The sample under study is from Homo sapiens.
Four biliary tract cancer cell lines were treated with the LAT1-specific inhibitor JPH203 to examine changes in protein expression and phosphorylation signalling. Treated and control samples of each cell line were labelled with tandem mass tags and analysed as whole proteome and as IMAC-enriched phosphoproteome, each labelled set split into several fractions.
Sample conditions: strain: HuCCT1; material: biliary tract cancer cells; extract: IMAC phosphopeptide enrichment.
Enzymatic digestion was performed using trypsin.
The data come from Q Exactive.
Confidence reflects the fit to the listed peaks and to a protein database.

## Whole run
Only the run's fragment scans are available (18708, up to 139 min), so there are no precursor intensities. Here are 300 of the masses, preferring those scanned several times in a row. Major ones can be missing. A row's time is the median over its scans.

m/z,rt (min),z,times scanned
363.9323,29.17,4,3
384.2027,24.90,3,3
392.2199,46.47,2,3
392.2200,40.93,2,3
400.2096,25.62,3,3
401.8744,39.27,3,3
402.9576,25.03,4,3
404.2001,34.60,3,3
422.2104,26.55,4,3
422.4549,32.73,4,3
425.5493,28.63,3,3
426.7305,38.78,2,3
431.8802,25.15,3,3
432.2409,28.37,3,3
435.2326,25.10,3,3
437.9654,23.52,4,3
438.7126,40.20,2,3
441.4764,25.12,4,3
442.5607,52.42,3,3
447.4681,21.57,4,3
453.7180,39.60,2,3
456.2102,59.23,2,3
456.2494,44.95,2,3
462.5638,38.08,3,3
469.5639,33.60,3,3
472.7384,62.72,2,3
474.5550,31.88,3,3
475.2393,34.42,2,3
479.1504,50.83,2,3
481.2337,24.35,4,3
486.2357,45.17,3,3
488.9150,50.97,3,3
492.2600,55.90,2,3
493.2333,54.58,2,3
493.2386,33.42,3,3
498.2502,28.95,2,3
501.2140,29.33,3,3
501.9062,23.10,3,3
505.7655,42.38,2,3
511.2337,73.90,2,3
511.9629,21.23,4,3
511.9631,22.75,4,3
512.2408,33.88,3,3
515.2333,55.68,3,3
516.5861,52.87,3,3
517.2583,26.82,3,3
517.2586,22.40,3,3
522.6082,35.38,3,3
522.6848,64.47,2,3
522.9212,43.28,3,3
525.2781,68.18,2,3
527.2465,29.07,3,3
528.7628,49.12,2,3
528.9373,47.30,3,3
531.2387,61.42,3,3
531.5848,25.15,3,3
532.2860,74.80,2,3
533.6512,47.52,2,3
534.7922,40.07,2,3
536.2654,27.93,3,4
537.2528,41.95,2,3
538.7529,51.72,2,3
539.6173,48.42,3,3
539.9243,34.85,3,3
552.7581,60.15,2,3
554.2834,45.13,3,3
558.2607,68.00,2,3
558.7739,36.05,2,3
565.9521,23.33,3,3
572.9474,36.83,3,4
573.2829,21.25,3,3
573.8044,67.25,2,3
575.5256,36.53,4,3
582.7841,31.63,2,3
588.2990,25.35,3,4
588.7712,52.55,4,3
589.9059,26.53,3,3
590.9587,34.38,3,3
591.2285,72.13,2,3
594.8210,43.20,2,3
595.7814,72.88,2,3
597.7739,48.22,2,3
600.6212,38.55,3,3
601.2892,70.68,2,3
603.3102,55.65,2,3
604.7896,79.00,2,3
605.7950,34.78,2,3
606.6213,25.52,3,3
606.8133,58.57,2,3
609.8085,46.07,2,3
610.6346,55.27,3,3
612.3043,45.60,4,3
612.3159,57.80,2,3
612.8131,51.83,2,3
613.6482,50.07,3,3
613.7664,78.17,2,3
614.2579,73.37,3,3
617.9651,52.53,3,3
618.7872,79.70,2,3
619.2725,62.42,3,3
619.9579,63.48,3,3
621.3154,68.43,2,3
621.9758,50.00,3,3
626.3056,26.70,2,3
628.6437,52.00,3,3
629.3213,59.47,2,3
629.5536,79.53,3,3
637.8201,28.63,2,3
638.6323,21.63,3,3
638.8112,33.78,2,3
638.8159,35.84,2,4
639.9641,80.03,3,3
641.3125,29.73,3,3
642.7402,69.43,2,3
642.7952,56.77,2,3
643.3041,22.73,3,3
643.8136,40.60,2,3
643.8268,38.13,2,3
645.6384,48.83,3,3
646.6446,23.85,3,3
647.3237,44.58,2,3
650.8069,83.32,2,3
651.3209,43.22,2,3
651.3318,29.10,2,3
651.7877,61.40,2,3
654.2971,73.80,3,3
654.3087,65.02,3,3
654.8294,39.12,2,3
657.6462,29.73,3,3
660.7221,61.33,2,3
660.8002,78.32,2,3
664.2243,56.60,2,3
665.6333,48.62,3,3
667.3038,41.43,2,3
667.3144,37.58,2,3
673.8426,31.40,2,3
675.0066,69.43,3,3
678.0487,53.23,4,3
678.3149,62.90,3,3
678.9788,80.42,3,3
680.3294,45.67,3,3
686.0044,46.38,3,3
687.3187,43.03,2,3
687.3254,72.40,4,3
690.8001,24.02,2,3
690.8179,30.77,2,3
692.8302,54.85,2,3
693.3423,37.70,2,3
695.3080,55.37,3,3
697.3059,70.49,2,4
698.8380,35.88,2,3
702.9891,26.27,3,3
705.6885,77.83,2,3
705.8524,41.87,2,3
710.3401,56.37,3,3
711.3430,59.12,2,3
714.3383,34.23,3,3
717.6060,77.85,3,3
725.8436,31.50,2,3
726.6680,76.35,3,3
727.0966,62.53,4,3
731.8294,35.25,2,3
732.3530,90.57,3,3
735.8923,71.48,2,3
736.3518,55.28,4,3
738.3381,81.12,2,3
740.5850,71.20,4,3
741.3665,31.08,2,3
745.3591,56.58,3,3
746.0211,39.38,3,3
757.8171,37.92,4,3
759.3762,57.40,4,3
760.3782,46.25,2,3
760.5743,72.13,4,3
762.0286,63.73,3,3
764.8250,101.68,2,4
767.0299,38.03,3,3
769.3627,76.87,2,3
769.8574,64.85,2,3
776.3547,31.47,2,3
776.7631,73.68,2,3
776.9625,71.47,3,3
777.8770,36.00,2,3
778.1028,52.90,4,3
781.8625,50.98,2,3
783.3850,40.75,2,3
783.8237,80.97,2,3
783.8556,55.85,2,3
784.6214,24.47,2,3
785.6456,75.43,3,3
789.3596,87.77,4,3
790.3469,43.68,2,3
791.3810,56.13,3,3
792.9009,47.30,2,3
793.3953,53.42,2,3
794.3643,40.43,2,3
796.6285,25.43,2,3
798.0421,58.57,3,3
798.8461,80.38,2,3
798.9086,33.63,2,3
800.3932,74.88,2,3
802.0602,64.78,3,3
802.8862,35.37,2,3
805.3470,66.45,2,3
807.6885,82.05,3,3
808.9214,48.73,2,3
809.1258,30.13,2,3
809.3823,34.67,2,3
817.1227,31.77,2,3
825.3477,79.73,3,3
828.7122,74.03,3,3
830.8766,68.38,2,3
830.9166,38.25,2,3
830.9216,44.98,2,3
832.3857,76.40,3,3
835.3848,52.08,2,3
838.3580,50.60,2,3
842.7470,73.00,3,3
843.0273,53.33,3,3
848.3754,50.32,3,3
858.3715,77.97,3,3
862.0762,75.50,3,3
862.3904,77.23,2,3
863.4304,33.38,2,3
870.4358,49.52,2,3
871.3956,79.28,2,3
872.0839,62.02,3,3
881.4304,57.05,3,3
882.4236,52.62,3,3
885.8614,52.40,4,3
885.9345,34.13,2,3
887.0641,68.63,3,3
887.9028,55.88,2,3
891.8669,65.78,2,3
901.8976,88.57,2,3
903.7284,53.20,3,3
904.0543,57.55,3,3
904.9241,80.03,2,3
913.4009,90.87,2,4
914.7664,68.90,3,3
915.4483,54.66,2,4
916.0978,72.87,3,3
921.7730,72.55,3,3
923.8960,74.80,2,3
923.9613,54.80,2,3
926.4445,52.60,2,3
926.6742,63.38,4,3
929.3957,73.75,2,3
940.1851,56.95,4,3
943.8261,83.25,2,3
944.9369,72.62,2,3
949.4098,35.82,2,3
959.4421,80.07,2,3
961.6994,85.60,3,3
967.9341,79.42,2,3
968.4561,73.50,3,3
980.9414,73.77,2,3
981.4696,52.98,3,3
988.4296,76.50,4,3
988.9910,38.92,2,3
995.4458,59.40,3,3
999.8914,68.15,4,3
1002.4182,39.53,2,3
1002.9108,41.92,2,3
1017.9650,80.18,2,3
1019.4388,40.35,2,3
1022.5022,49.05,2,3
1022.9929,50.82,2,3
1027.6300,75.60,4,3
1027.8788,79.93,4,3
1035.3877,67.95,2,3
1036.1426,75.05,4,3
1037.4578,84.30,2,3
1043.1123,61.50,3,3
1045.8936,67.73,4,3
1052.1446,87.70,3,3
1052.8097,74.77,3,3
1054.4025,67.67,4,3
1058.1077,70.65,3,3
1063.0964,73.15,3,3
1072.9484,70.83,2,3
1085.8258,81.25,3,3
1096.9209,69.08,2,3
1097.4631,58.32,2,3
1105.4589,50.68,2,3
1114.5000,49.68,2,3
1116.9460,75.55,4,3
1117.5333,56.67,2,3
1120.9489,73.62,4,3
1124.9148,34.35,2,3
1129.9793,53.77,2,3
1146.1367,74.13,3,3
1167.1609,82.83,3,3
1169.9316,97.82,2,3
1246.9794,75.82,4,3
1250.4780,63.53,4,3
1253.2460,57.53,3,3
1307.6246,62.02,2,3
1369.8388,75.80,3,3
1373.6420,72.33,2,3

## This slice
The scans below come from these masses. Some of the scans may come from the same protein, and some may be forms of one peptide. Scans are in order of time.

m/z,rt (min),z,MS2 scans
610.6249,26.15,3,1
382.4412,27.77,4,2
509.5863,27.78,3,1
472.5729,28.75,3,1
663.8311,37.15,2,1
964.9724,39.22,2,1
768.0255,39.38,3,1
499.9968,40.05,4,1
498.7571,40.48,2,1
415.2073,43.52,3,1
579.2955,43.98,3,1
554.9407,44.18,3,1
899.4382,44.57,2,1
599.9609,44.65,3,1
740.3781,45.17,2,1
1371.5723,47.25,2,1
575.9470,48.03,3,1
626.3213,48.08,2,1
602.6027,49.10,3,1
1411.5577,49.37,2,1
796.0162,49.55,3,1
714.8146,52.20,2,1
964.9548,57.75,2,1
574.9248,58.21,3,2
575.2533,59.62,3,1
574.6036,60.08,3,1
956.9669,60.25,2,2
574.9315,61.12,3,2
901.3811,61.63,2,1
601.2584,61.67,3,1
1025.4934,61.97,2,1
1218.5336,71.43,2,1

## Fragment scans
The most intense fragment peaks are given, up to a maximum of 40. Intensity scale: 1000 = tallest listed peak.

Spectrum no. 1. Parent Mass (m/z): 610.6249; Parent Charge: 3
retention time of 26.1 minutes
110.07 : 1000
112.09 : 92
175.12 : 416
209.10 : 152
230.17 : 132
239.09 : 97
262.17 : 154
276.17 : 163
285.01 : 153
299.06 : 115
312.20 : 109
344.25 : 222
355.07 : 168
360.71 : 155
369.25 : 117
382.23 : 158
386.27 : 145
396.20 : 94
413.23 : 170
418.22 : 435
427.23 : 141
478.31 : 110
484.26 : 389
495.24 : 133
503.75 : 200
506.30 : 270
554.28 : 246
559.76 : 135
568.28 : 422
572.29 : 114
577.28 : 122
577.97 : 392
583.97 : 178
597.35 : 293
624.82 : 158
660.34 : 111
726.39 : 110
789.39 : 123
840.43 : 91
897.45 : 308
Ion assignments: 175.12 = y(1) +R; 276.17 = y(2) +T; 413.23 = y(3) +H; 484.26 = y(4) +A; 597.35 = y(5) +I; 726.39 = y(6) +E; 840.43 = y(7) +N; 897.45 = y(8) +G; 386.27 = b(1) +(+229.16)-R; 262.17 = b(2)(2+) +H; 396.20 = y(3)-17; 506.30 = b(2)-17; 360.71 = b(4)-98(2+); 418.22 = b(5)-98(2+); 503.75 = b(7)-98(2+); 568.28 = b(8)-98(2+); 624.82 = b(9)-98(2+); 660.34 = b(10)-98(2+); 577.97 = p-98(3+); 209.10 = int AH; 110.07 = immonium H; 112.09 = immonium R-17; 230.17 = tag ion
Rank 1: (+229.16)-RHQS(+79.97)DGNEIAHTR
Estimated probability: 0.99

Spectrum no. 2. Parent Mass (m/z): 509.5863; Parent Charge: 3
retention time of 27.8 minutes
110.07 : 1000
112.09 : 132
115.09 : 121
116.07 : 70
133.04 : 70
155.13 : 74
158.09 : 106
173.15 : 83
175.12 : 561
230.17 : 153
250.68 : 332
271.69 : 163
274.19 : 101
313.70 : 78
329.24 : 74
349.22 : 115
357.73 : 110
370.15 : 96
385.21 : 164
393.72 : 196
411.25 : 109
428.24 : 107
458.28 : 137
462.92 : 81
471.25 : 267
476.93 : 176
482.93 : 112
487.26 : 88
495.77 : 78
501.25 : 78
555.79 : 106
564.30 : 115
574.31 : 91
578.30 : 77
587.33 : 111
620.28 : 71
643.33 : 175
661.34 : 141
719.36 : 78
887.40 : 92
Ion assignments: 175.12 = y(1) +R; 274.19 = y(2) +V; 411.25 = y(3) +H; 574.31 = y(4) +Y; 271.69 = b(2)(2+) +(+229.16)-RR; 393.72 = b(4)(2+) +ED; 158.09 = y(1)-17; 643.33 = y(5)-98; 887.40 = y(7)-98; 385.21 = b(4)-17(2+); 428.24 = b(5)-98(2+); 578.30 = b(7)-98(2+); 476.93 = p-98(3+); 110.07 = immonium H; 112.09 = immonium R-17; 230.17 = tag ion
Rank 1: (+229.16)-RREDS(+79.97)YHVR
Estimated probability: 0.99

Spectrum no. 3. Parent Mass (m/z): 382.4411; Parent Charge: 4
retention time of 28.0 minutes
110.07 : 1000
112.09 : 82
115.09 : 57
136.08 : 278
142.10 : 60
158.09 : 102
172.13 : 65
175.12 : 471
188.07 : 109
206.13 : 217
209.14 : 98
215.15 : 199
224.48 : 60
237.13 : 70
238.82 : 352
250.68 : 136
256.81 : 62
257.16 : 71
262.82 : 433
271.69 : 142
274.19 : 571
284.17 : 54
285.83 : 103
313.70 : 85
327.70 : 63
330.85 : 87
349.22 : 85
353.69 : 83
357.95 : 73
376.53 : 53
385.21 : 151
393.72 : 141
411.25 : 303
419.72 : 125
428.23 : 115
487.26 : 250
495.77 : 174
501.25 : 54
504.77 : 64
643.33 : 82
Same neutral mass as scan 2, in a different charge state and at about the same time. Recurring here: that scan's b(2)(2+), b(4)(2+), y(1), y(2) and y(3).
Ion assignments: 175.12 = y(1) +R; 274.19 = y(2) +V; 411.25 = y(3) +H; 206.13 = y(3)(2+); 271.69 = b(2)(2+) +(+229.16)-RR; 224.48 = b(3)(3+) +E; 393.72 = b(4)(2+) +D; 262.82 = b(4)(3+); 158.09 = y(1)-17; 257.16 = y(2)-17; 643.33 = y(5)-98; 327.70 = b(3)-17(2+); 385.21 = b(4)-17(2+); 428.23 = b(5)-98(2+); 357.95 = p-98(4+); 209.14 = int HV-28; 237.13 = int HV; 110.07 = immonium H; 112.09 = immonium R-17; 136.08 = immonium Y
Rank 1: (+229.16)-RREDS(+79.97)YHVR
Estimated probability: 0.99

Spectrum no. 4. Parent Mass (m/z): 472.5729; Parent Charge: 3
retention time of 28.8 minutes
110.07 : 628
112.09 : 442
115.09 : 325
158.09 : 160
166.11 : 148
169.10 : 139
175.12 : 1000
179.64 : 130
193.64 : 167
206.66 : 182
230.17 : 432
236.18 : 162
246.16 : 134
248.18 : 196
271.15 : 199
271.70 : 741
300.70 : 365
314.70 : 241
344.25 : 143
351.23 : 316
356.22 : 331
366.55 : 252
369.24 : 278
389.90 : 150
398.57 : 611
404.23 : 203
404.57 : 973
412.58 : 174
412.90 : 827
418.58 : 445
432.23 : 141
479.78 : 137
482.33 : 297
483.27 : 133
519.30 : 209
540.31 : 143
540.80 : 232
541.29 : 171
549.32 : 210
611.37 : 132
Ion assignments: 175.12 = y(1) +R; 166.11 = y(2)(2+) +R; 193.64 = b(1)(2+) +(+229.16)-R; 314.70 = b(3)(2+) +LE; 158.09 = y(1)-17; 482.33 = b(2)-17; 611.37 = b(3)-17; 356.22 = b(4)-98(2+); 112.09 = immonium R-17; 230.17 = tag ion
Rank 1: (+229.16)-RLET(+79.97)M(+15.99)ERR
Estimated probability: 0.99

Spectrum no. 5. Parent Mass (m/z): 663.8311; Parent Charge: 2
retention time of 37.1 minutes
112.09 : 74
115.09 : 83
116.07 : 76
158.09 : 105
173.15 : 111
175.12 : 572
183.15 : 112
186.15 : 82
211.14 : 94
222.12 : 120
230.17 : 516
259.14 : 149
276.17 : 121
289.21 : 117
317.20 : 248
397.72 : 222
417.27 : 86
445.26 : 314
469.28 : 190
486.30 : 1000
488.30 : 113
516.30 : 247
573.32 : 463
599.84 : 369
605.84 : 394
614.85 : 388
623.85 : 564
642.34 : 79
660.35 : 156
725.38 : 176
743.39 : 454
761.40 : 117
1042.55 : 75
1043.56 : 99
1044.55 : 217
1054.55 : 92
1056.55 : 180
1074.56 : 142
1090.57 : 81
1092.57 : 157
Ion assignments: 175.12 = y(1) +R; 276.17 = y(2) +T; 486.30 = y(4) +PL; 317.20 = b(1) +(+229.16)-S; 445.26 = b(2) +Q; 516.30 = b(3) +A; 573.32 = b(4) +G; 660.35 = b(5) +S; 158.09 = y(1)-17; 259.14 = y(2)-17; 469.28 = y(4)-17; 642.34 = b(5)-18; 743.39 = b(6)-98; 289.21 = a(1); 417.27 = a(2); 488.30 = a(3); 614.85 = p-98(2+); 183.15 = int PL-28; 211.14 = int PL; 112.09 = immonium R-17; 230.17 = tag ion
Rank 1: (+229.16)-SQAGST(+79.97)PLTR
Estimated probability: 0.85

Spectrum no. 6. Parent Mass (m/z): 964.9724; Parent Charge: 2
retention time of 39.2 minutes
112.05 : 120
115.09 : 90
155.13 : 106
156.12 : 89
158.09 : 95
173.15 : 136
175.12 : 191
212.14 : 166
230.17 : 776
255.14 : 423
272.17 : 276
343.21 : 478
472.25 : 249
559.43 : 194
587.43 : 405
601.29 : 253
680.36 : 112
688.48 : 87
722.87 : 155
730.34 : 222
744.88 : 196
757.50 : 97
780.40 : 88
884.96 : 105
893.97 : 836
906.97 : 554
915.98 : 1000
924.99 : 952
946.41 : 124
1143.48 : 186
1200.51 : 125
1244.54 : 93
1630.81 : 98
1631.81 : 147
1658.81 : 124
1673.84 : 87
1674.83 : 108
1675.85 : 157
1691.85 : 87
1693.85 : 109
Ion assignments: 175.12 = y(1) +R; 272.17 = y(2) +P; 343.21 = y(3) +A; 472.25 = y(4) +E; 601.29 = y(5) +E; 730.34 = y(6) +E; 946.41 = y(8) +SE; 587.43 = b(1) +(+229.16)-K(+229.16); 688.48 = b(2) +T; 158.09 = y(1)-17; 255.14 = y(2)-17; 1143.48 = y(10)-98; 1244.54 = y(11)-98; 757.50 = b(3)-98; 680.36 = b(8)-98(2+); 744.88 = b(9)-98(2+); 780.40 = b(10)-98(2+); 559.43 = a(1); 915.98 = p-98(2+); 230.17 = tag ion
Rank 1: (+229.16)-K(+229.16)TS(+79.97)QSEEEEAPR
Estimated probability: 0.95

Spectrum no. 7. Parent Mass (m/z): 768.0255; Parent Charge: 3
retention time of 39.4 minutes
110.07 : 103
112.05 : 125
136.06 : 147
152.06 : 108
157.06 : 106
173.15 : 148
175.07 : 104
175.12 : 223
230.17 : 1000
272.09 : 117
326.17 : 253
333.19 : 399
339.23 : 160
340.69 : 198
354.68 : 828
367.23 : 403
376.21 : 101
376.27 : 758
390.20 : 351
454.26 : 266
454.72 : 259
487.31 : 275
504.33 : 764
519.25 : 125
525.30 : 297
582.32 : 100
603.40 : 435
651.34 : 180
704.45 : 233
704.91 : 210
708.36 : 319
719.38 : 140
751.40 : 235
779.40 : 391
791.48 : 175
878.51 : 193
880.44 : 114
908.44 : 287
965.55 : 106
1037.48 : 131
Ion assignments: 376.27 = y(1) +K(+229.16); 504.33 = y(2) +Q; 603.40 = y(3) +V; 704.45 = y(4) +T; 791.48 = y(5) +S; 878.51 = y(6) +S; 965.55 = y(7) +S; 367.23 = b(1) +(+229.16)-H; 454.26 = b(2) +S; 525.30 = b(3) +A; 582.32 = b(4) +G; 487.31 = y(2)-17; 651.34 = b(5)-98; 326.17 = b(5)-98(2+); 708.36 = b(6)-98; 354.68 = b(6)-98(2+); 779.40 = b(7)-98; 390.20 = b(7)-98(2+); 908.44 = b(8)-98; 454.72 = b(8)-98(2+); 1037.48 = b(9)-98; 519.25 = b(9)-98(2+); 339.23 = a(1); 157.06 = int SS-18; 175.07 = int SS; 110.07 = immonium H; 230.17 = tag ion
Rank 1: (+229.16)-HSAGS(+79.97)GAEESNSSSTVQK(+229.16) with an M+1 precursor
Estimated probability: 0.99

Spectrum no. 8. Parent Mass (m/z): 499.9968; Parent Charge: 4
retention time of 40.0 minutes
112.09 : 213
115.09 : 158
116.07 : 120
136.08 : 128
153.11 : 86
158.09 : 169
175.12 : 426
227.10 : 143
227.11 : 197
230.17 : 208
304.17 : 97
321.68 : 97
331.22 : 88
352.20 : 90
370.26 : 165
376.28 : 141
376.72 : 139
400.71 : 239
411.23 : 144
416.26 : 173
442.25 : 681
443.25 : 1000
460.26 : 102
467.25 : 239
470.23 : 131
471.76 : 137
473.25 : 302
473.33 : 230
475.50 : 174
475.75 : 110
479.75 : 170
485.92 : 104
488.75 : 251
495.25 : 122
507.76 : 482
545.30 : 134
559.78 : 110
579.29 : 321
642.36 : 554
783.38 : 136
Ion assignments: 175.12 = y(1) +R; 416.26 = y(3) +IQ; 545.30 = y(4) +E; 642.36 = y(5) +P; 321.68 = y(5)(2+); 443.25 = y(7)(2+) +SR; 331.22 = b(1) +(+229.16)-T; 460.26 = b(2) +E; 158.09 = y(1)-17; 442.25 = b(2)-18; 400.71 = b(5)-98(2+); 507.76 = b(7)-98(2+); 475.50 = p-98(4+); 227.10 = int PE; 470.23 = int SRPE; 112.09 = immonium R-17; 230.17 = tag ion; 475.75 = p-98(4+) iso1
Rank 1: (+229.16)-TES(+79.97)RDVDSRPEIQR
Estimated probability: 0.98

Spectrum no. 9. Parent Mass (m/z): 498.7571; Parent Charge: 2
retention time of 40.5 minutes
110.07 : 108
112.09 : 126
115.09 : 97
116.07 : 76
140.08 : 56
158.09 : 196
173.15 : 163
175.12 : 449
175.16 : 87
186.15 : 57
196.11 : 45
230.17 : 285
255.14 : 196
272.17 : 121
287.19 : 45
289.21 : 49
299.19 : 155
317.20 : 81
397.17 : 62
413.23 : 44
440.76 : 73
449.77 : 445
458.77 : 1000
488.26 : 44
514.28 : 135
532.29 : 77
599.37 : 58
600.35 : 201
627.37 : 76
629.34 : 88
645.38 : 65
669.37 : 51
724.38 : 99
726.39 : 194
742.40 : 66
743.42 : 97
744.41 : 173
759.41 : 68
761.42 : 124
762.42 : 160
Ion assignments: 175.12 = y(1) +R; 272.17 = y(5)(2+); 600.35 = y(6) +G; 397.17 = b(1) +(+229.16)-S(+79.97); 158.09 = y(1)-17; 413.23 = b(3)-98; 514.28 = b(4)-98; 449.77 = p-98(2+); 112.09 = immonium R-17; 230.17 = tag ion
Rank 1: (+229.16)-S(+79.97)GGTPIR
Estimated probability: 0.80
Also possible: (+229.16)-S(+79.97)GGTIPR (prob. 0.15)
These differ by one swap of neighbours.

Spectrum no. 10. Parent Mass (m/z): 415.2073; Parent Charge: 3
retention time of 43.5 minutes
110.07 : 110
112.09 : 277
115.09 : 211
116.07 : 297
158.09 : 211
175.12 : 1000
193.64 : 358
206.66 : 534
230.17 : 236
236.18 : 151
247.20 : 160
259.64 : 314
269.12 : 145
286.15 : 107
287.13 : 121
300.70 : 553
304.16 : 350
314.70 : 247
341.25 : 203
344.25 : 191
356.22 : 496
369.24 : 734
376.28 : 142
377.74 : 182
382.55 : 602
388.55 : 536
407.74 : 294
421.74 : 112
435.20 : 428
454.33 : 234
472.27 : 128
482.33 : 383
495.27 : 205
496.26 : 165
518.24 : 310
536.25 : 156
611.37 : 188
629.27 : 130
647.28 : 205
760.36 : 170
Compared with scan 4, this peptide measures about 172.10 Da lighter. Shared peaks include scan 4's b(1)(2+), b(3)(2+) and y(1).
Ion assignments: 175.12 = y(1) +R; 304.16 = y(2) +E; 435.20 = y(3) +M; 193.64 = b(1)(2+) +(+229.16)-R; 314.70 = b(3)(2+) +LE; 158.09 = y(1)-17; 286.15 = y(2)-18; 287.13 = y(2)-17; 518.24 = y(4)-98; 647.28 = y(5)-98; 760.36 = y(6)-98; 482.33 = b(2)-17; 611.37 = b(3)-17; 356.22 = b(4)-98(2+); 421.74 = b(5)-98(2+); 382.55 = p-98(3+); 112.09 = immonium R-17; 230.17 = tag ion
Rank 1: (+229.16)-RLET(+79.97)MER
Estimated probability: 0.99

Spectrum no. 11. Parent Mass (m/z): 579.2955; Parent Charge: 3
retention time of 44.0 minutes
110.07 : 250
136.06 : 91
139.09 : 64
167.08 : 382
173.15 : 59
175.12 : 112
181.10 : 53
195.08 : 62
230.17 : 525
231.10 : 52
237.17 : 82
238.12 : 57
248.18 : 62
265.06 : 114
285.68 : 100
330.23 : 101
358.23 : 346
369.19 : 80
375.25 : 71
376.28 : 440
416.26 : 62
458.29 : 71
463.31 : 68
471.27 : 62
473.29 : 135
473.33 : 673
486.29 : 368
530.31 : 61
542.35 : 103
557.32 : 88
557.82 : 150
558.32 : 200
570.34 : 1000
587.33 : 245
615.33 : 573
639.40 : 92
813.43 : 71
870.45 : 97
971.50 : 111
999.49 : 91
Ion assignments: 376.28 = y(1) +K(+229.16); 473.33 = y(2) +P; 237.17 = y(2)(2+); 369.19 = y(4)(2+) +PS(+79.97); 358.23 = b(1) +(+229.16)-Q; 486.29 = b(2) +Q; 615.33 = b(3) +E; 813.43 = b(5) +PT; 870.45 = b(6) +G; 999.49 = b(7) +E; 542.35 = y(3)-98; 639.40 = y(4)-98; 330.23 = a(1); 458.29 = a(2); 587.33 = a(3); 971.50 = a(7); 265.06 = int PS(+79.97); 230.17 = tag ion
Rank 1: (+229.16)-QQEPTGEPS(+79.97)PK(+229.16)
Estimated probability: 0.99

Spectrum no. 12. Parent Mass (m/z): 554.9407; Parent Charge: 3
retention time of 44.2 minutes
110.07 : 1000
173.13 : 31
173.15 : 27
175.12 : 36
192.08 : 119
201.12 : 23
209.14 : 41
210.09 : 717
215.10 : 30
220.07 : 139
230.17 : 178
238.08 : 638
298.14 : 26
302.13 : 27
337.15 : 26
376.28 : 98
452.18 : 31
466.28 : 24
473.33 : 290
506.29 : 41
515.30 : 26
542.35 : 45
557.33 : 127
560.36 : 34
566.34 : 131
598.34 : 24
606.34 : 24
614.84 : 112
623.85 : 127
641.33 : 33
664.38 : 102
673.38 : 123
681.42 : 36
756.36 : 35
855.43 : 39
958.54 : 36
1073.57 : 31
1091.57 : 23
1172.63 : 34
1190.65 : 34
Ion assignments: -
Rank 1: none found

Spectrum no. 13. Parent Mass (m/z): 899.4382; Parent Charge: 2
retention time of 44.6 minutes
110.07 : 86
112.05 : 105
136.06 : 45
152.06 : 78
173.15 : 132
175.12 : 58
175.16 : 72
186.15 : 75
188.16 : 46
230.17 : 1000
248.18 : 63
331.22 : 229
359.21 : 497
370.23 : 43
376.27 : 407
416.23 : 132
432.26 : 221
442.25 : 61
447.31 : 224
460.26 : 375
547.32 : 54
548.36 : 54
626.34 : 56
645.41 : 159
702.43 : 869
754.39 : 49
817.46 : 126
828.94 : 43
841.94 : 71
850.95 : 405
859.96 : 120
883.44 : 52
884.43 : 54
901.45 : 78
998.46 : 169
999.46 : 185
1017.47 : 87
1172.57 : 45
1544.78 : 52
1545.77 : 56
Ion assignments: 376.27 = y(1) +K(+229.16); 447.31 = y(2) +A; 548.36 = y(3) +T; 645.41 = y(4) +P; 702.43 = y(5) +G; 817.46 = y(6) +N(+0.98); 359.21 = b(1) +(+229.16)-E; 460.26 = b(2) +T; 442.25 = b(2)-18; 626.34 = b(4)-98; 754.39 = b(5)-98; 883.44 = b(6)-98; 998.46 = b(7)-98; 331.22 = a(1); 432.26 = a(2); 230.17 = tag ion; 884.43 = b(6)-98 iso1; 999.46 = b(7)-98 iso1
Rank 1: (+229.16)-ETPS(+79.97)QEN(+0.98)GPTAK(+229.16)
Estimated probability: 0.90

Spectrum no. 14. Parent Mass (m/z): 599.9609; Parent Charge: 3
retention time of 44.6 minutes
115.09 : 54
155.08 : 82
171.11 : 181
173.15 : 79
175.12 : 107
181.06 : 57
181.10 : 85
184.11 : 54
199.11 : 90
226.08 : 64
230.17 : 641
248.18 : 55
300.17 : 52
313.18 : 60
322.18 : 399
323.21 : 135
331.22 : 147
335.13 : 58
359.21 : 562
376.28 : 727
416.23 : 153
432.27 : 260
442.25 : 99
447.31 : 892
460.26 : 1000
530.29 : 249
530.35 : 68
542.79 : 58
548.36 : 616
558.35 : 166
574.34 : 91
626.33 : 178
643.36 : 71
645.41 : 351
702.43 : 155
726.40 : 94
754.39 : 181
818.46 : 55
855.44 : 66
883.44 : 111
The same neutral mass as scan 13, at another charge and at about the same time. Shared peaks include scan 13's b(1), b(2), y(1), y(2), y(3), y(4) and y(5).
Ion assignments: 376.28 = y(1) +K(+229.16); 447.31 = y(2) +A; 548.36 = y(3) +T; 645.41 = y(4) +P; 323.21 = y(4)(2+); 702.43 = y(5) +G; 359.21 = b(1) +(+229.16)-E; 460.26 = b(2) +T; 530.35 = y(3)-18; 442.25 = b(2)-18; 626.33 = b(4)-98; 754.39 = b(5)-98; 883.44 = b(6)-98; 331.22 = a(1); 432.27 = a(2); 155.08 = int GP; 171.11 = int TP-28; 181.10 = int TP-18; 199.11 = int TP; 230.17 = tag ion
Rank 1: (+229.16)-ETPS(+79.97)QEN(+0.98)GPTAK(+229.16)
Estimated probability: 0.60
Also possible: (+229.16)-ETPS(+79.97)QENGPTAK(+229.16) with an M+1 precursor (prob. 0.30)
The extra dalton could be deamidation or an isotope peak.

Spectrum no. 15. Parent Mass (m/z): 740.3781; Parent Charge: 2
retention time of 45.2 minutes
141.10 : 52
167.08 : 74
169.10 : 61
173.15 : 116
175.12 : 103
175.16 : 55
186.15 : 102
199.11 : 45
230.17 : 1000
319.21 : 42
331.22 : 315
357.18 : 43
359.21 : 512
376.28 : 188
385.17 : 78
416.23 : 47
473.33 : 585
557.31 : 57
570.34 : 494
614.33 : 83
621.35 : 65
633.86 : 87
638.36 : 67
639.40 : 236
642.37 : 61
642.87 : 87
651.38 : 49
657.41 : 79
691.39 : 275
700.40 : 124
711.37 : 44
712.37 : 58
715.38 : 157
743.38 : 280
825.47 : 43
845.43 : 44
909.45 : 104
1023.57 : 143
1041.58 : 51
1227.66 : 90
Relative to scan 11, this peptide measures about 256.12 Da lighter. Recurring here: scan 11's y(1) and y(2). Shifted by that mass: scan 11's b(3) to 359.21 (b(1) here), b(5) to 557.31 (b(3) here), b(6) to 614.33 (b(4) here), b(7) to 743.38 (b(5) here).
Ion assignments: 376.28 = y(1) +K(+229.16); 473.33 = y(2) +P; 359.21 = b(1) +(+229.16)-E; 557.31 = b(3) +PT; 614.33 = b(4) +G; 743.38 = b(5) +E; 639.40 = y(4)-98; 825.47 = y(6)-98; 1023.57 = y(8)-98; 909.45 = b(7)-98; 331.22 = a(1); 715.38 = a(5); 691.39 = p-98(2+); 199.11 = int PT; 385.17 = int PTGE; 230.17 = tag ion
Rank 1: (+229.16)-EPTGEPS(+79.97)PK(+229.16)
Estimated probability: 0.99

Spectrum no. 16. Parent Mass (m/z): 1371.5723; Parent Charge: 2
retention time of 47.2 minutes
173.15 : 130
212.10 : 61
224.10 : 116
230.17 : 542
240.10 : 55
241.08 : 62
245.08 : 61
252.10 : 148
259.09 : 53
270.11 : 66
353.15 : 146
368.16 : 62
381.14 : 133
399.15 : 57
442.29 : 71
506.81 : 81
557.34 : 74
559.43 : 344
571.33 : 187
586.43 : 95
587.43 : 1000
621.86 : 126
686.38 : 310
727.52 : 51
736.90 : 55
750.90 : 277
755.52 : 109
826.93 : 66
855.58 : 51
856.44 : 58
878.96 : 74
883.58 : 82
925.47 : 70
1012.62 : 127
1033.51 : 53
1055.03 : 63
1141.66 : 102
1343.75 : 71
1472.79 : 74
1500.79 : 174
Ion assignments: 587.43 = b(1) +(+229.16)-K(+229.16); 755.52 = b(3) +PA; 883.58 = b(4) +Q; 1012.62 = b(5) +E; 1141.66 = b(6) +E; 1500.79 = b(9) +TEE; 750.90 = b(9)(2+); 245.08 = y(2)-18; 559.43 = a(1); 727.52 = a(3); 855.58 = a(4); 1472.79 = a(9); 241.08 = int EE-18; 259.09 = int EE; 230.17 = tag ion
Rank 1: (+229.16)-K(+229.16)PAQEETEETS(+79.97)SQES(+79.97)AEED
Estimated probability: 0.25
Also possible: (+229.16)-K(+229.16)PAQEETEETSS(+79.97)QES(+79.97)AEED (prob. 0.25); (+229.16)-K(+229.16)PAQEETEETS(+79.97)S(+79.97)QESAEED (prob. 0.15); (+229.16)-K(+229.16)PAQEETEET(+79.97)SSQES(+79.97)AEED (prob. 0.10)
Localization is not certain.

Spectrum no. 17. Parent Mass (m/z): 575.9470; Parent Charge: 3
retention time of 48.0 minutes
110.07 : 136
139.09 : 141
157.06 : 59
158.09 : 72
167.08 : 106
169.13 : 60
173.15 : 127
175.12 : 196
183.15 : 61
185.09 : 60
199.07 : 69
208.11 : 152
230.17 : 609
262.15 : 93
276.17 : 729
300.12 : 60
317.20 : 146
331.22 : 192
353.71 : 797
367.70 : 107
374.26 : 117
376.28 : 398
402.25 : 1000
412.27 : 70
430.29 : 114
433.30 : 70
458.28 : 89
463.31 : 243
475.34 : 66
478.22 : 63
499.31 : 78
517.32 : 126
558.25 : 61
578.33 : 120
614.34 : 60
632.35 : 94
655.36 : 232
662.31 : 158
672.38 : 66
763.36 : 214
Ion assignments: 175.12 = y(1) +R; 276.17 = y(2) +T; 478.22 = y(4) +SD; 662.31 = y(6) +SP; 763.36 = y(7) +T; 331.22 = b(1) +(+229.16)-T; 402.25 = b(2) +A; 499.31 = b(3) +P; 158.09 = y(1)-17; 558.25 = y(5)-17; 655.36 = b(5)-98; 374.26 = a(2); 167.08 = int PS-18; 185.09 = int PS; 300.12 = int PSD; 230.17 = tag ion
Rank 1: (+229.16)-TAPSS(+79.97)PLTSPSDTR
Estimated probability: 0.80
Also possible: (+229.16)-TAPS(+79.97)SPLTSPSDTR (prob. 0.20)
Localization is not certain.

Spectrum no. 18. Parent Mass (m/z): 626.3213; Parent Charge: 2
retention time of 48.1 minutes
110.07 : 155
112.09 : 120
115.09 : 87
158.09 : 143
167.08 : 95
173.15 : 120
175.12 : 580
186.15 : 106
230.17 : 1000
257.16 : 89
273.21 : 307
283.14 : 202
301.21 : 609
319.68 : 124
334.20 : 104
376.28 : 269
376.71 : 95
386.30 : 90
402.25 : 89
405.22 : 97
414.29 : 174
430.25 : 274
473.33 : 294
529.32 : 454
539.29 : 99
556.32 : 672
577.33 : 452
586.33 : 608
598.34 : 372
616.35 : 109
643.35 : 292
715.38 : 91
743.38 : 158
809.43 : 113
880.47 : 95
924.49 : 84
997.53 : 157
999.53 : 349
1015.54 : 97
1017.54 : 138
Ion assignments: 175.12 = y(1) +R; 556.32 = y(6); 301.21 = b(1) +(+229.16)-A; 414.29 = b(2) +I; 529.32 = b(3) +D; 158.09 = y(1)-17; 257.16 = y(2)-17; 539.29 = y(6)-17; 598.34 = b(4)-98; 809.43 = b(7)-98; 880.47 = b(8)-98; 273.21 = a(1); 386.30 = a(2); 577.33 = p-98(2+); 283.14 = int PGGA; 112.09 = immonium R-17; 230.17 = tag ion
Rank 1: (+229.16)-AIDS(+79.97)PGGAVR
Estimated probability: 0.99

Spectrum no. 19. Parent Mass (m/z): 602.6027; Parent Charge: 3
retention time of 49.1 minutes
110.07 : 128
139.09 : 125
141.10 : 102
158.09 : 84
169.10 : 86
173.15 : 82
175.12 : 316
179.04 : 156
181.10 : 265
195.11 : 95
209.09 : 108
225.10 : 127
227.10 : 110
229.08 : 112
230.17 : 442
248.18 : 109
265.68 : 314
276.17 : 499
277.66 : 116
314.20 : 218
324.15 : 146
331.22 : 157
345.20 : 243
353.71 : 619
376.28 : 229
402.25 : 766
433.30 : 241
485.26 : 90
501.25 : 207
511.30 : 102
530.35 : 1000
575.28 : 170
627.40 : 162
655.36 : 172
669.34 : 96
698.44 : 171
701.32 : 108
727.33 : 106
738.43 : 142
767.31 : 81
Ion assignments: 175.12 = y(1) +R; 276.17 = y(2) +T; 575.28 = y(5) +PSD; 331.22 = b(1) +(+229.16)-T; 402.25 = b(2) +A; 158.09 = y(1)-17; 655.36 = b(5)-98; 230.17 = tag ion
Rank 1: (+229.16)-TAPSS(+79.97)PLTS(+79.97)PSDTR
Estimated probability: 0.60
Also possible: (+229.16)-TAPS(+79.97)SPLTS(+79.97)PSDTR (prob. 0.10); (+229.16)-TAPSS(+79.97)PLT(+79.97)SPSDTR (prob. 0.10); (+229.16)-TAPSSPLT(+79.97)S(+79.97)PSDTR (prob. 0.05)
Localization is not certain.

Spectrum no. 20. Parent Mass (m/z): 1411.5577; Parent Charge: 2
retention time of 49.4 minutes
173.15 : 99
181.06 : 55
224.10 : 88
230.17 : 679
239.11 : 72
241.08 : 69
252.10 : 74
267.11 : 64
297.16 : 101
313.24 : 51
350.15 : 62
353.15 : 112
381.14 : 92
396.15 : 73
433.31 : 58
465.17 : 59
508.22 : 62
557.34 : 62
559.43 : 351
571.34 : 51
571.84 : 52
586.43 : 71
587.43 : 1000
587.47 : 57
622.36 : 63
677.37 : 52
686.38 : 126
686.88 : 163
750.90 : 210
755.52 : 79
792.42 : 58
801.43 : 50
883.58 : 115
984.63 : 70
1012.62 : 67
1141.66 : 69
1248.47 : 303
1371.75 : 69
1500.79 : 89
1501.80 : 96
Ion assignments: 587.43 = b(1) +(+229.16)-K(+229.16); 755.52 = b(3) +PA; 883.58 = b(4) +Q; 1012.62 = b(5) +E; 1141.66 = b(6) +E; 1371.75 = b(8) +TE; 1500.79 = b(9) +E; 750.90 = b(9)(2+); 792.42 = b(10)-98(2+); 559.43 = a(1); 984.63 = a(5); 297.16 = int PAQ; 230.17 = tag ion; 1501.80 = b(9) iso1
Rank 1: (+229.16)-K(+229.16)PAQEETEET(+79.97)SS(+79.97)QES(+79.97)AEED
Estimated probability: 0.25
Also possible: (+229.16)-K(+229.16)PAQEETEETS(+79.97)S(+79.97)QES(+79.97)AEED (prob. 0.25); (+229.16)-K(+229.16)PAQEETEET(+79.97)S(+79.97)SQES(+79.97)AEED (prob. 0.20); (+229.16)-K(+229.16)PAQEETEET(+79.97)S(+79.97)S(+79.97)QESAEED (prob. 0.10)
Localization is not certain.

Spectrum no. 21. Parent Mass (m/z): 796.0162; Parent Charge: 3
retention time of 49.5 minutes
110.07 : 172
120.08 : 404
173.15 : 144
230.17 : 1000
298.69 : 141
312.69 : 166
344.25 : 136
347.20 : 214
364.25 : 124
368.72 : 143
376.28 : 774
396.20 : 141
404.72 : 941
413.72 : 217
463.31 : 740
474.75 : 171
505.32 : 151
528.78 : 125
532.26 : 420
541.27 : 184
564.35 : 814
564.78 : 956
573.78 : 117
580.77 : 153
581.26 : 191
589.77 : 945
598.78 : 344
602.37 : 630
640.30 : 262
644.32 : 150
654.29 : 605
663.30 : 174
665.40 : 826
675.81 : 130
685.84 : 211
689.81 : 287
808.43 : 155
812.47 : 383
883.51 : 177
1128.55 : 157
Ion assignments: 376.28 = y(1) +K(+229.16); 463.31 = y(2) +S; 564.35 = y(3) +T; 665.40 = y(4) +T; 812.47 = y(5) +F; 883.51 = y(6) +A; 312.69 = b(3)(2+) +(+229.16)-RTH; 347.20 = b(4)-98(2+); 808.43 = b(5)-98; 404.72 = b(5)-98(2+); 110.07 = immonium H; 120.08 = immonium F; 230.17 = tag ion
Rank 1: (+229.16)-RTHS(+79.97)DAS(+79.97)DDEAFTTSK(+229.16)
Estimated probability: 0.80
Also possible: (+229.16)-RTHS(+79.97)DASDDEAFT(+79.97)TSK(+229.16) (prob. 0.15)
Localization is not certain.

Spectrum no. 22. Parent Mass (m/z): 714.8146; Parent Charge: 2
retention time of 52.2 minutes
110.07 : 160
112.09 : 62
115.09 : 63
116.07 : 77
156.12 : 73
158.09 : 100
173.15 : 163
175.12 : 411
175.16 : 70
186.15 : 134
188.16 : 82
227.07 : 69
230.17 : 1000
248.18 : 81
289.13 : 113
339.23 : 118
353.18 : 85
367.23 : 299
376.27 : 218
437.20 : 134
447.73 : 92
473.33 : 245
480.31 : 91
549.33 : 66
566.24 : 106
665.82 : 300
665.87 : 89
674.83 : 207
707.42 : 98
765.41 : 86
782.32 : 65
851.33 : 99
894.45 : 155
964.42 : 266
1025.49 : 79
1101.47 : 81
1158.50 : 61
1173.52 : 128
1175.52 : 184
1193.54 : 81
Ion assignments: 175.12 = y(1) +R; 437.20 = y(3) +MM; 566.24 = y(4) +E; 782.32 = y(6) +SE; 367.23 = b(1) +(+229.16)-H; 480.31 = b(2) +L; 158.09 = y(1)-17; 289.13 = y(2)-17; 851.33 = y(7)-98; 964.42 = y(8)-98; 549.33 = b(3)-98; 765.41 = b(5)-98; 894.45 = b(6)-98; 447.73 = b(6)-98(2+); 1025.49 = b(7)-98; 339.23 = a(1); 665.82 = p-98(2+); 110.07 = immonium H; 112.09 = immonium R-17; 230.17 = tag ion
Rank 1: (+229.16)-HLS(+79.97)SEEMMR
Estimated probability: 0.95

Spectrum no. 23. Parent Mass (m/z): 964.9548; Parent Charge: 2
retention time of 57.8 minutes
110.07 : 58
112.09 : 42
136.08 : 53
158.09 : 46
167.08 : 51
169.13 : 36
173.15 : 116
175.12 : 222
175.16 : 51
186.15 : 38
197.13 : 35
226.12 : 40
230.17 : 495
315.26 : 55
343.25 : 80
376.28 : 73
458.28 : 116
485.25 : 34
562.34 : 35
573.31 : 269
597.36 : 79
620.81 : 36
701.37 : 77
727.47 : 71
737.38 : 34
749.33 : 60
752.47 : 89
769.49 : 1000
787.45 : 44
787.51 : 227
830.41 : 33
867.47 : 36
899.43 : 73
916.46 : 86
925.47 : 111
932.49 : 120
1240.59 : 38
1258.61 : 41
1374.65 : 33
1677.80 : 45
Ion assignments: 175.12 = y(1) +R; 932.49 = y(8); 343.25 = b(1) +(+229.16)-L; 458.28 = b(2) +D; 573.31 = b(3) +D; 701.37 = b(4) +Q; 830.41 = b(5) +E; 158.09 = y(1)-17; 485.25 = y(4)-17; 899.43 = b(6)-98; 1258.61 = b(9)-98; 315.26 = a(1); 112.09 = immonium R-17; 136.08 = immonium Y; 230.17 = tag ion
Rank 1: (+229.16)-LDDQES(+79.97)PVYAAQQR
Estimated probability: 0.99

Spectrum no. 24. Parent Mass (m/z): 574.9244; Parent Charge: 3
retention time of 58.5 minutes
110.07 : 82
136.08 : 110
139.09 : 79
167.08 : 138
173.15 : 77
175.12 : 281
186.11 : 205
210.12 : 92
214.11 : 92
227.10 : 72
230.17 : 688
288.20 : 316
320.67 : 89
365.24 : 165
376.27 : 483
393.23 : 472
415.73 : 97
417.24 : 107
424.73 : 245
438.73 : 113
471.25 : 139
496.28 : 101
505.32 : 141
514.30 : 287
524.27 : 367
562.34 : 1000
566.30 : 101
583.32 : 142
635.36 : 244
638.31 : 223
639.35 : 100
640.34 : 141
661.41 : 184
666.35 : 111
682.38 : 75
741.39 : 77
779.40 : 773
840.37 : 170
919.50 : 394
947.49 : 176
Ion assignments: 175.12 = y(1) +R; 288.20 = y(2) +L; 417.24 = y(3) +E; 514.30 = y(4) +P; 393.23 = b(1) +(+229.16)-Y; 524.27 = b(2) +M; 638.31 = b(3) +N; 840.37 = b(5) +SD; 583.32 = y(5)-98; 365.24 = a(1); 496.28 = a(2); 136.08 = immonium Y; 230.17 = tag ion
Rank 1: (+229.16)-YMNSDTTS(+79.97)PELR
Estimated probability: 0.95

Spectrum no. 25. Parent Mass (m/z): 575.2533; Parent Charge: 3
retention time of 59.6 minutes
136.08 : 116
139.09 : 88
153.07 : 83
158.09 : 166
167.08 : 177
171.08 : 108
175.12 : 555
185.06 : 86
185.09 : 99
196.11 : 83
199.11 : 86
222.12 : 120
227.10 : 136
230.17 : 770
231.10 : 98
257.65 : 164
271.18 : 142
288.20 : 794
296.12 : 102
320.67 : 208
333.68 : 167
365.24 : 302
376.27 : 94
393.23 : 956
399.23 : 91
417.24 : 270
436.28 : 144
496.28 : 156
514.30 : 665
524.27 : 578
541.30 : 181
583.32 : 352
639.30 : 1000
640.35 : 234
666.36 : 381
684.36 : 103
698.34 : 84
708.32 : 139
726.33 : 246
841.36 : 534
Relative to scan 24, this peptide measures about 0.99 Da heavier. Shared peaks include scan 24's b(1), b(2), y(1), y(2), y(3) and y(4). Moved by the same mass: scan 24's b(3) to 639.30.
Ion assignments: 175.12 = y(1) +R; 288.20 = y(2) +L; 417.24 = y(3) +E; 514.30 = y(4) +P; 257.65 = y(4)(2+); 393.23 = b(1) +(+229.16)-Y; 524.27 = b(2) +M; 639.30 = b(3) +N(+0.98); 158.09 = y(1)-17; 271.18 = y(2)-17; 399.23 = y(3)-18; 583.32 = y(5)-18; 684.36 = y(6)-18; 708.32 = b(4)-98; 365.24 = a(1); 496.28 = a(2); 167.08 = int SP-18; 185.09 = int SP; 199.11 = int PE-28; 227.10 = int PE; 136.08 = immonium Y; 230.17 = tag ion
Rank 1: (+229.16)-YMN(+0.98)S(+79.97)DTTSPELR
Estimated probability: 0.55
Also possible: (+229.16)-YMNSDTTS(+79.97)PELR with an M+1 precursor (prob. 0.30)

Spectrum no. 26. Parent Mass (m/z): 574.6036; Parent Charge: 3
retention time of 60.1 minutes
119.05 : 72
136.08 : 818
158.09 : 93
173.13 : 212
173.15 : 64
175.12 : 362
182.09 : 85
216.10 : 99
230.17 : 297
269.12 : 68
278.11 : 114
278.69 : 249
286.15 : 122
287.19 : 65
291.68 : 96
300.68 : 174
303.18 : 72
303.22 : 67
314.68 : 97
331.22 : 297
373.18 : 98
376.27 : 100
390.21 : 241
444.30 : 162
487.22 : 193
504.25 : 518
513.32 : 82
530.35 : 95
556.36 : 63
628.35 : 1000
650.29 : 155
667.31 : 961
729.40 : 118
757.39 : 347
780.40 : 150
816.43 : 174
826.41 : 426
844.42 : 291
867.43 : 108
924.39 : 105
Ion assignments: 175.12 = y(1) +R; 303.18 = y(2) +Q; 390.21 = y(3) +S; 504.25 = y(4) +N; 667.31 = y(5) +Y; 780.40 = y(6) +I; 867.43 = y(7) +S; 331.22 = b(1) +(+229.16)-T; 444.30 = b(2) +L; 158.09 = y(1)-17; 286.15 = y(2)-17; 373.18 = y(3)-17; 487.22 = y(4)-17; 650.29 = y(5)-17; 513.32 = b(3)-98; 628.35 = b(4)-98; 757.39 = b(5)-98; 844.42 = b(6)-98; 924.39 = b(6)-18; 303.22 = a(1); 216.10 = int SQ; 278.11 = int YN; 136.08 = immonium Y; 230.17 = tag ion
Rank 1: (+229.16)-TLS(+79.97)DESIYNSQR
Estimated probability: 0.99

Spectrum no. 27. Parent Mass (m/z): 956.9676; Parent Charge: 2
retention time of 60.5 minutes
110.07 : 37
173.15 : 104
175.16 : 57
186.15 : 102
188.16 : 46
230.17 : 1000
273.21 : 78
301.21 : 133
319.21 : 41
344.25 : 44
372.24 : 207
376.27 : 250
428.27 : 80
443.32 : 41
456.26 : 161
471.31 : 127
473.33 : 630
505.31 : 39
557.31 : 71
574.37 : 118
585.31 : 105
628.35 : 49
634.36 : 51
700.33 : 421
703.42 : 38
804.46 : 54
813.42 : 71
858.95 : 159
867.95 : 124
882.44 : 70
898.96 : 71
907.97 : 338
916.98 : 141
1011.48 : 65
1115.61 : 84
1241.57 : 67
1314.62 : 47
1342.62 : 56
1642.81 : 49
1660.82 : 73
Ion assignments: 376.27 = y(1) +K(+229.16); 505.31 = y(2) +E; 634.36 = y(3) +E; 456.26 = b(2) +(+229.16)-EP; 585.31 = b(3) +E; 813.42 = b(5) +EV; 428.27 = a(2); 557.31 = a(3); 907.97 = p-98(2+); 230.17 = tag ion
Rank 1: (+229.16)-EPEEVERT(+79.97)EEK(+229.16)
Estimated probability: 0.75

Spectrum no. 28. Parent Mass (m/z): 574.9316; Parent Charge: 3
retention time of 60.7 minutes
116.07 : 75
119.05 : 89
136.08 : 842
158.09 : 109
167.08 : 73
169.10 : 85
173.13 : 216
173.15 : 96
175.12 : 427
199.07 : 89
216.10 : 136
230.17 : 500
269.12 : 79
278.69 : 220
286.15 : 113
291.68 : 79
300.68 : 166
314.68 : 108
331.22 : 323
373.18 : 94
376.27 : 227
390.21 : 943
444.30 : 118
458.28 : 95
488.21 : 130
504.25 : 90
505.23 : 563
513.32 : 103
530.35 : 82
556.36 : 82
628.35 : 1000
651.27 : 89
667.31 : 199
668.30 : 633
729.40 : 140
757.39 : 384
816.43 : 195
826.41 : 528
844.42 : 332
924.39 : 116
Ion assignments: 175.12 = y(1) +R; 390.21 = y(3) +SQ; 504.25 = y(4) +N; 667.31 = y(5) +Y; 331.22 = b(1) +(+229.16)-T; 444.30 = b(2) +L; 158.09 = y(1)-17; 286.15 = y(2)-17; 373.18 = y(3)-17; 513.32 = b(3)-98; 628.35 = b(4)-98; 757.39 = b(5)-98; 844.42 = b(6)-98; 924.39 = b(6)-18; 216.10 = int SQ; 136.08 = immonium Y; 230.17 = tag ion
Rank 1: (+229.16)-TLS(+79.97)DESIYNSQR with an M+1 precursor
Estimated probability: 0.75
Also possible: (+229.16)-TLSDES(+79.97)IYN(+0.98)SQR (prob. 0.20)

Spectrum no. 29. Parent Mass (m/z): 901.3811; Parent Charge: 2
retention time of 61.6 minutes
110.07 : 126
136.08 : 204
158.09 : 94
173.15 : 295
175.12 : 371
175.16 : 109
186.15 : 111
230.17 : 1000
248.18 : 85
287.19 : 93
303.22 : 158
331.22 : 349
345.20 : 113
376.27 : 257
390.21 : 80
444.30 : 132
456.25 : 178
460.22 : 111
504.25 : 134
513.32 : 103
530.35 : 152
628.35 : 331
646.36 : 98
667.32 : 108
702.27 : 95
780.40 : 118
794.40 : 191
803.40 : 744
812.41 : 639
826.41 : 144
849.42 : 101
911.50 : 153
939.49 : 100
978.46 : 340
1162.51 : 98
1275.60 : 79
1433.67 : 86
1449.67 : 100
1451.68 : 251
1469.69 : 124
Against scan 26, the neutral mass is about 79.96 Da heavier. The peaks in common include scan 26's b(1), b(2), y(1), y(3), y(4), y(5) and y(6).
Ion assignments: 175.12 = y(1) +R; 390.21 = y(3) +SQ; 504.25 = y(4) +N; 667.32 = y(5) +Y; 780.40 = y(6) +I; 331.22 = b(1) +(+229.16)-T; 444.30 = b(2) +L; 158.09 = y(1)-17; 849.42 = y(7)-98; 978.46 = y(8)-98; 513.32 = b(3)-98; 628.35 = b(4)-98; 303.22 = a(1); 136.08 = immonium Y; 230.17 = tag ion
Rank 1: (+229.16)-TLS(+79.97)DES(+79.97)IYNSQR
Estimated probability: 0.99

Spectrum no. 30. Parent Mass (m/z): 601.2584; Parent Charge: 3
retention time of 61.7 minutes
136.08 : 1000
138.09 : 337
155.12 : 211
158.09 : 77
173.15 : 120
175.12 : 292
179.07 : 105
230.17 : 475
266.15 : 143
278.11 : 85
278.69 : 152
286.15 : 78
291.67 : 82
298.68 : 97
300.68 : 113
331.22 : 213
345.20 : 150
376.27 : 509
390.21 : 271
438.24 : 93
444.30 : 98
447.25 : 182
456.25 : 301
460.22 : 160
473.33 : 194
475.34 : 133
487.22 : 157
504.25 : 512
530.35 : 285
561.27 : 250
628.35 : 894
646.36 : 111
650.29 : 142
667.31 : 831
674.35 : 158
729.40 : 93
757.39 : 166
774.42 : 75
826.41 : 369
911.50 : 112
Same neutral mass as scan 29, in a different charge state and at about the same time. Shared peaks include scan 29's b(1), b(2), y(1), y(3), y(4) and y(5).
Ion assignments: 175.12 = y(1) +R; 390.21 = y(3) +SQ; 504.25 = y(4) +N; 667.31 = y(5) +Y; 331.22 = b(1) +(+229.16)-T; 444.30 = b(2) +L; 158.09 = y(1)-17; 286.15 = y(2)-17; 487.22 = y(4)-17; 650.29 = y(5)-17; 628.35 = b(4)-98; 757.39 = b(5)-98; 278.11 = int YN; 136.08 = immonium Y; 230.17 = tag ion
Rank 1: (+229.16)-TLS(+79.97)DES(+79.97)IYNSQR
Estimated probability: 0.99

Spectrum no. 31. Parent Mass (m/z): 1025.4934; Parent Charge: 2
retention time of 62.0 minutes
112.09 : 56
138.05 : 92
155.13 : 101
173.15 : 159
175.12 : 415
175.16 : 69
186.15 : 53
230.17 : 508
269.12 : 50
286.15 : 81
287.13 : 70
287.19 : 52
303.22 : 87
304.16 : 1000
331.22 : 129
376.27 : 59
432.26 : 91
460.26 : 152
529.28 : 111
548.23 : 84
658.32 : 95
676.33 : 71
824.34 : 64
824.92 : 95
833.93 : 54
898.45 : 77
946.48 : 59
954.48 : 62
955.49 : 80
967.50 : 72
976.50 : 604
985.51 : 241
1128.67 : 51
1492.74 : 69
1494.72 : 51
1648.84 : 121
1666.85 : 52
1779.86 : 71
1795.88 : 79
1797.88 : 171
Ion assignments: 175.12 = y(1) +R; 304.16 = y(2) +E; 548.23 = y(4) +ED; 824.34 = y(6) +FE; 331.22 = b(1) +(+229.16)-T; 460.26 = b(2) +E; 286.15 = y(2)-18; 287.13 = y(2)-17; 1492.74 = y(10)-98; 529.28 = b(3)-98; 658.32 = b(4)-98; 1128.67 = b(6)-98; 1648.84 = b(10)-98; 824.92 = b(10)-98(2+); 303.22 = a(1); 432.26 = a(2); 976.50 = p-98(2+); 112.09 = immonium R-17; 230.17 = tag ion
Rank 1: (+229.16)-TES(+79.97)ELK(+229.16)FEEDER
Estimated probability: 0.99

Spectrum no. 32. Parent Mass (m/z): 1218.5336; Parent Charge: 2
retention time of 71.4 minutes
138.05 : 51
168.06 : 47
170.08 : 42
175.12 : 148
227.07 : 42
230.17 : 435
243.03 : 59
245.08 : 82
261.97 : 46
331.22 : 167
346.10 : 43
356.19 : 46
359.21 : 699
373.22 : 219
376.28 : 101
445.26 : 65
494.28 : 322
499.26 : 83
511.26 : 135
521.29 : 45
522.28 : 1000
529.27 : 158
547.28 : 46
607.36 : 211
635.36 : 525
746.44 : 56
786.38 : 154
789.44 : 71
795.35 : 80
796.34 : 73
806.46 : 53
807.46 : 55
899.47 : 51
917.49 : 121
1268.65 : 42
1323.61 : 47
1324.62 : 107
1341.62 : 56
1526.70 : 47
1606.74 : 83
Ion assignments: 175.12 = y(1) +R; 373.22 = y(3) +PT; 359.21 = b(1) +(+229.16)-E; 522.28 = b(2) +Y; 635.36 = b(3) +I; 789.44 = b(5) +PG; 917.49 = b(6) +Q; 356.19 = y(3)-17; 529.27 = y(5)-98; 899.47 = b(6)-18; 331.22 = a(1); 494.28 = a(2); 607.36 = a(3); 230.17 = tag ion
Rank 1: (+229.16)-EYIPGQPPLS(+79.97)QSSDSS(+79.97)PTR with an M+1 precursor
Estimated probability: 0.25
Also possible: (+229.16)-EYIPGQPPLSQS(+79.97)SDSS(+79.97)PTR with an M+1 precursor (prob. 0.20); (+229.16)-EYIPGQPPLSQSS(+79.97)DSS(+79.97)PTR with an M+1 precursor (prob. 0.15); (+229.16)-EYIPGQPPLS(+79.97)QSS(+79.97)DSSPTR with an M+1 precursor (prob. 0.10)
Localization is not certain.

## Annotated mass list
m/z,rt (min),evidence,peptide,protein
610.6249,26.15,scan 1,(+229.16)-RHQS(+79.97)DGNEIAHTR,SIPA1L1
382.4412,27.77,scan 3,(+229.16)-RREDS(+79.97)YHVR,CLK2
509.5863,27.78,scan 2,(+229.16)-RREDS(+79.97)YHVR,CLK2
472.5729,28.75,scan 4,(+229.16)-RLET(+79.97)M(+15.99)ERR,CIT
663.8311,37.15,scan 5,(+229.16)-SQAGST(+79.97)PLTR,SIPA1L1
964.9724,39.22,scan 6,(+229.16)-K(+229.16)TS(+79.97)QSEEEEAPR,MICAL3
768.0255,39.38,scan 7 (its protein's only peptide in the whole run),(+229.16)-HSAGS(+79.97)GAEESNSSSTVQK(+229.16) with an M+1 precursor,C1orf174 (rests on one peptide)
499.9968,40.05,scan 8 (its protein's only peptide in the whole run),(+229.16)-TES(+79.97)RDVDSRPEIQR,CMTM4 (rests on one peptide)
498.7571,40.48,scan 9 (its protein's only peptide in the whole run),(+229.16)-S(+79.97)GGTPIR (uncertain),"PTPRD, if the peptide is right (rests on one peptide)"
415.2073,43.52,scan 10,(+229.16)-RLET(+79.97)MER,CIT
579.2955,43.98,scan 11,(+229.16)-QQEPTGEPS(+79.97)PK(+229.16),HMGA2
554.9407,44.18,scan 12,unlabelled,-
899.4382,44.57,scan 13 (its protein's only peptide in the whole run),(+229.16)-ETPS(+79.97)QEN(+0.98)GPTAK(+229.16),PPM1G (rests on one peptide)
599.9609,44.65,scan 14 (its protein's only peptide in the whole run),(+229.16)-ETPS(+79.97)QEN(+0.98)GPTAK(+229.16) (uncertain),PPM1G (rests on one peptide)
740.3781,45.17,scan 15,(+229.16)-EPTGEPS(+79.97)PK(+229.16),HMGA2
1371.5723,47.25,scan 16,(+229.16)-K(+229.16)PAQEETEETS(+79.97)SQES(+79.97)AEED (only a guess),"HMGA2, if the peptide is right"
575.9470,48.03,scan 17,(+229.16)-TAPSS(+79.97)PLTSPSDTR (site uncertain),TEX2
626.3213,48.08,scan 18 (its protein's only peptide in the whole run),(+229.16)-AIDS(+79.97)PGGAVR,PHLPP1 (rests on one peptide)
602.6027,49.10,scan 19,(+229.16)-TAPSS(+79.97)PLTS(+79.97)PSDTR (site uncertain),TEX2
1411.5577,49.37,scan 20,(+229.16)-K(+229.16)PAQEETEET(+79.97)SS(+79.97)QES(+79.97)AEED (site uncertain),HMGA2
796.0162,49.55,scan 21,(+229.16)-RTHS(+79.97)DAS(+79.97)DDEAFTTSK(+229.16) (site uncertain),ARHGAP5
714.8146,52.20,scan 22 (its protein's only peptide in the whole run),(+229.16)-HLS(+79.97)SEEMMR,TCEAL3 (or a close relative) (rests on one peptide)
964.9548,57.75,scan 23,(+229.16)-LDDQES(+79.97)PVYAAQQR,SIN3A
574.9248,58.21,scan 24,(+229.16)-YMNSDTTS(+79.97)PELR,SIN3A
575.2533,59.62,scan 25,(+229.16)-YMN(+0.98)S(+79.97)DTTSPELR (modification uncertain),SIN3A
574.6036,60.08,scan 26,(+229.16)-TLS(+79.97)DESIYNSQR,SIPA1L1
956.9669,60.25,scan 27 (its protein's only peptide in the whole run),(+229.16)-EPEEVERT(+79.97)EEK(+229.16) (uncertain),"ZNF541, if the peptide is right (rests on one peptide)"
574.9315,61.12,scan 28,(+229.16)-TLS(+79.97)DESIYNSQR with an M+1 precursor (modification uncertain),SIPA1L1
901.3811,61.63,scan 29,(+229.16)-TLS(+79.97)DES(+79.97)IYNSQR,SIPA1L1
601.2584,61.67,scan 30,(+229.16)-TLS(+79.97)DES(+79.97)IYNSQR,SIPA1L1
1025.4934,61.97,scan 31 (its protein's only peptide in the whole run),(+229.16)-TES(+79.97)ELK(+229.16)FEEDER,MACF1 (rests on one peptide)
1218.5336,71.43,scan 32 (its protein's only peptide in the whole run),(+229.16)-EYIPGQPPLS(+79.97)QSSDSS(+79.97)PTR with an M+1 precursor (only a guess),"EPRS1, if the peptide is right (rests on one peptide)"

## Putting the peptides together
- Scans 1, 5, 26, 28, 29 and 30: 3 peptides of Signal-induced proliferation-associated 1-like protein 1 (SIPA1L1, O43166). These scans cover residues 1400-1409, 1505-1517 and 1583-1594 of its 1804 residues.
- Scans 4 and 10: 2 peptides of Isoform 4 of Citron Rho-interacting kinase (CIT, O14578-4). These scans cover residues 706-713 of its 2069 residues.
- Scans 11, 15 and 20: 3 peptides of High mobility group protein HMGI-C (HMGA2, P52926). These scans cover residues 36-46 and 91-109 of its 109 residues. Scan 16 may belong here too.
- Scans 23, 24 and 25: 2 peptides of Paired amphipathic helix protein Sin3a (SIN3A, Q96ST3). These scans cover residues 5-18 and 1105-1116 of its 1273 residues.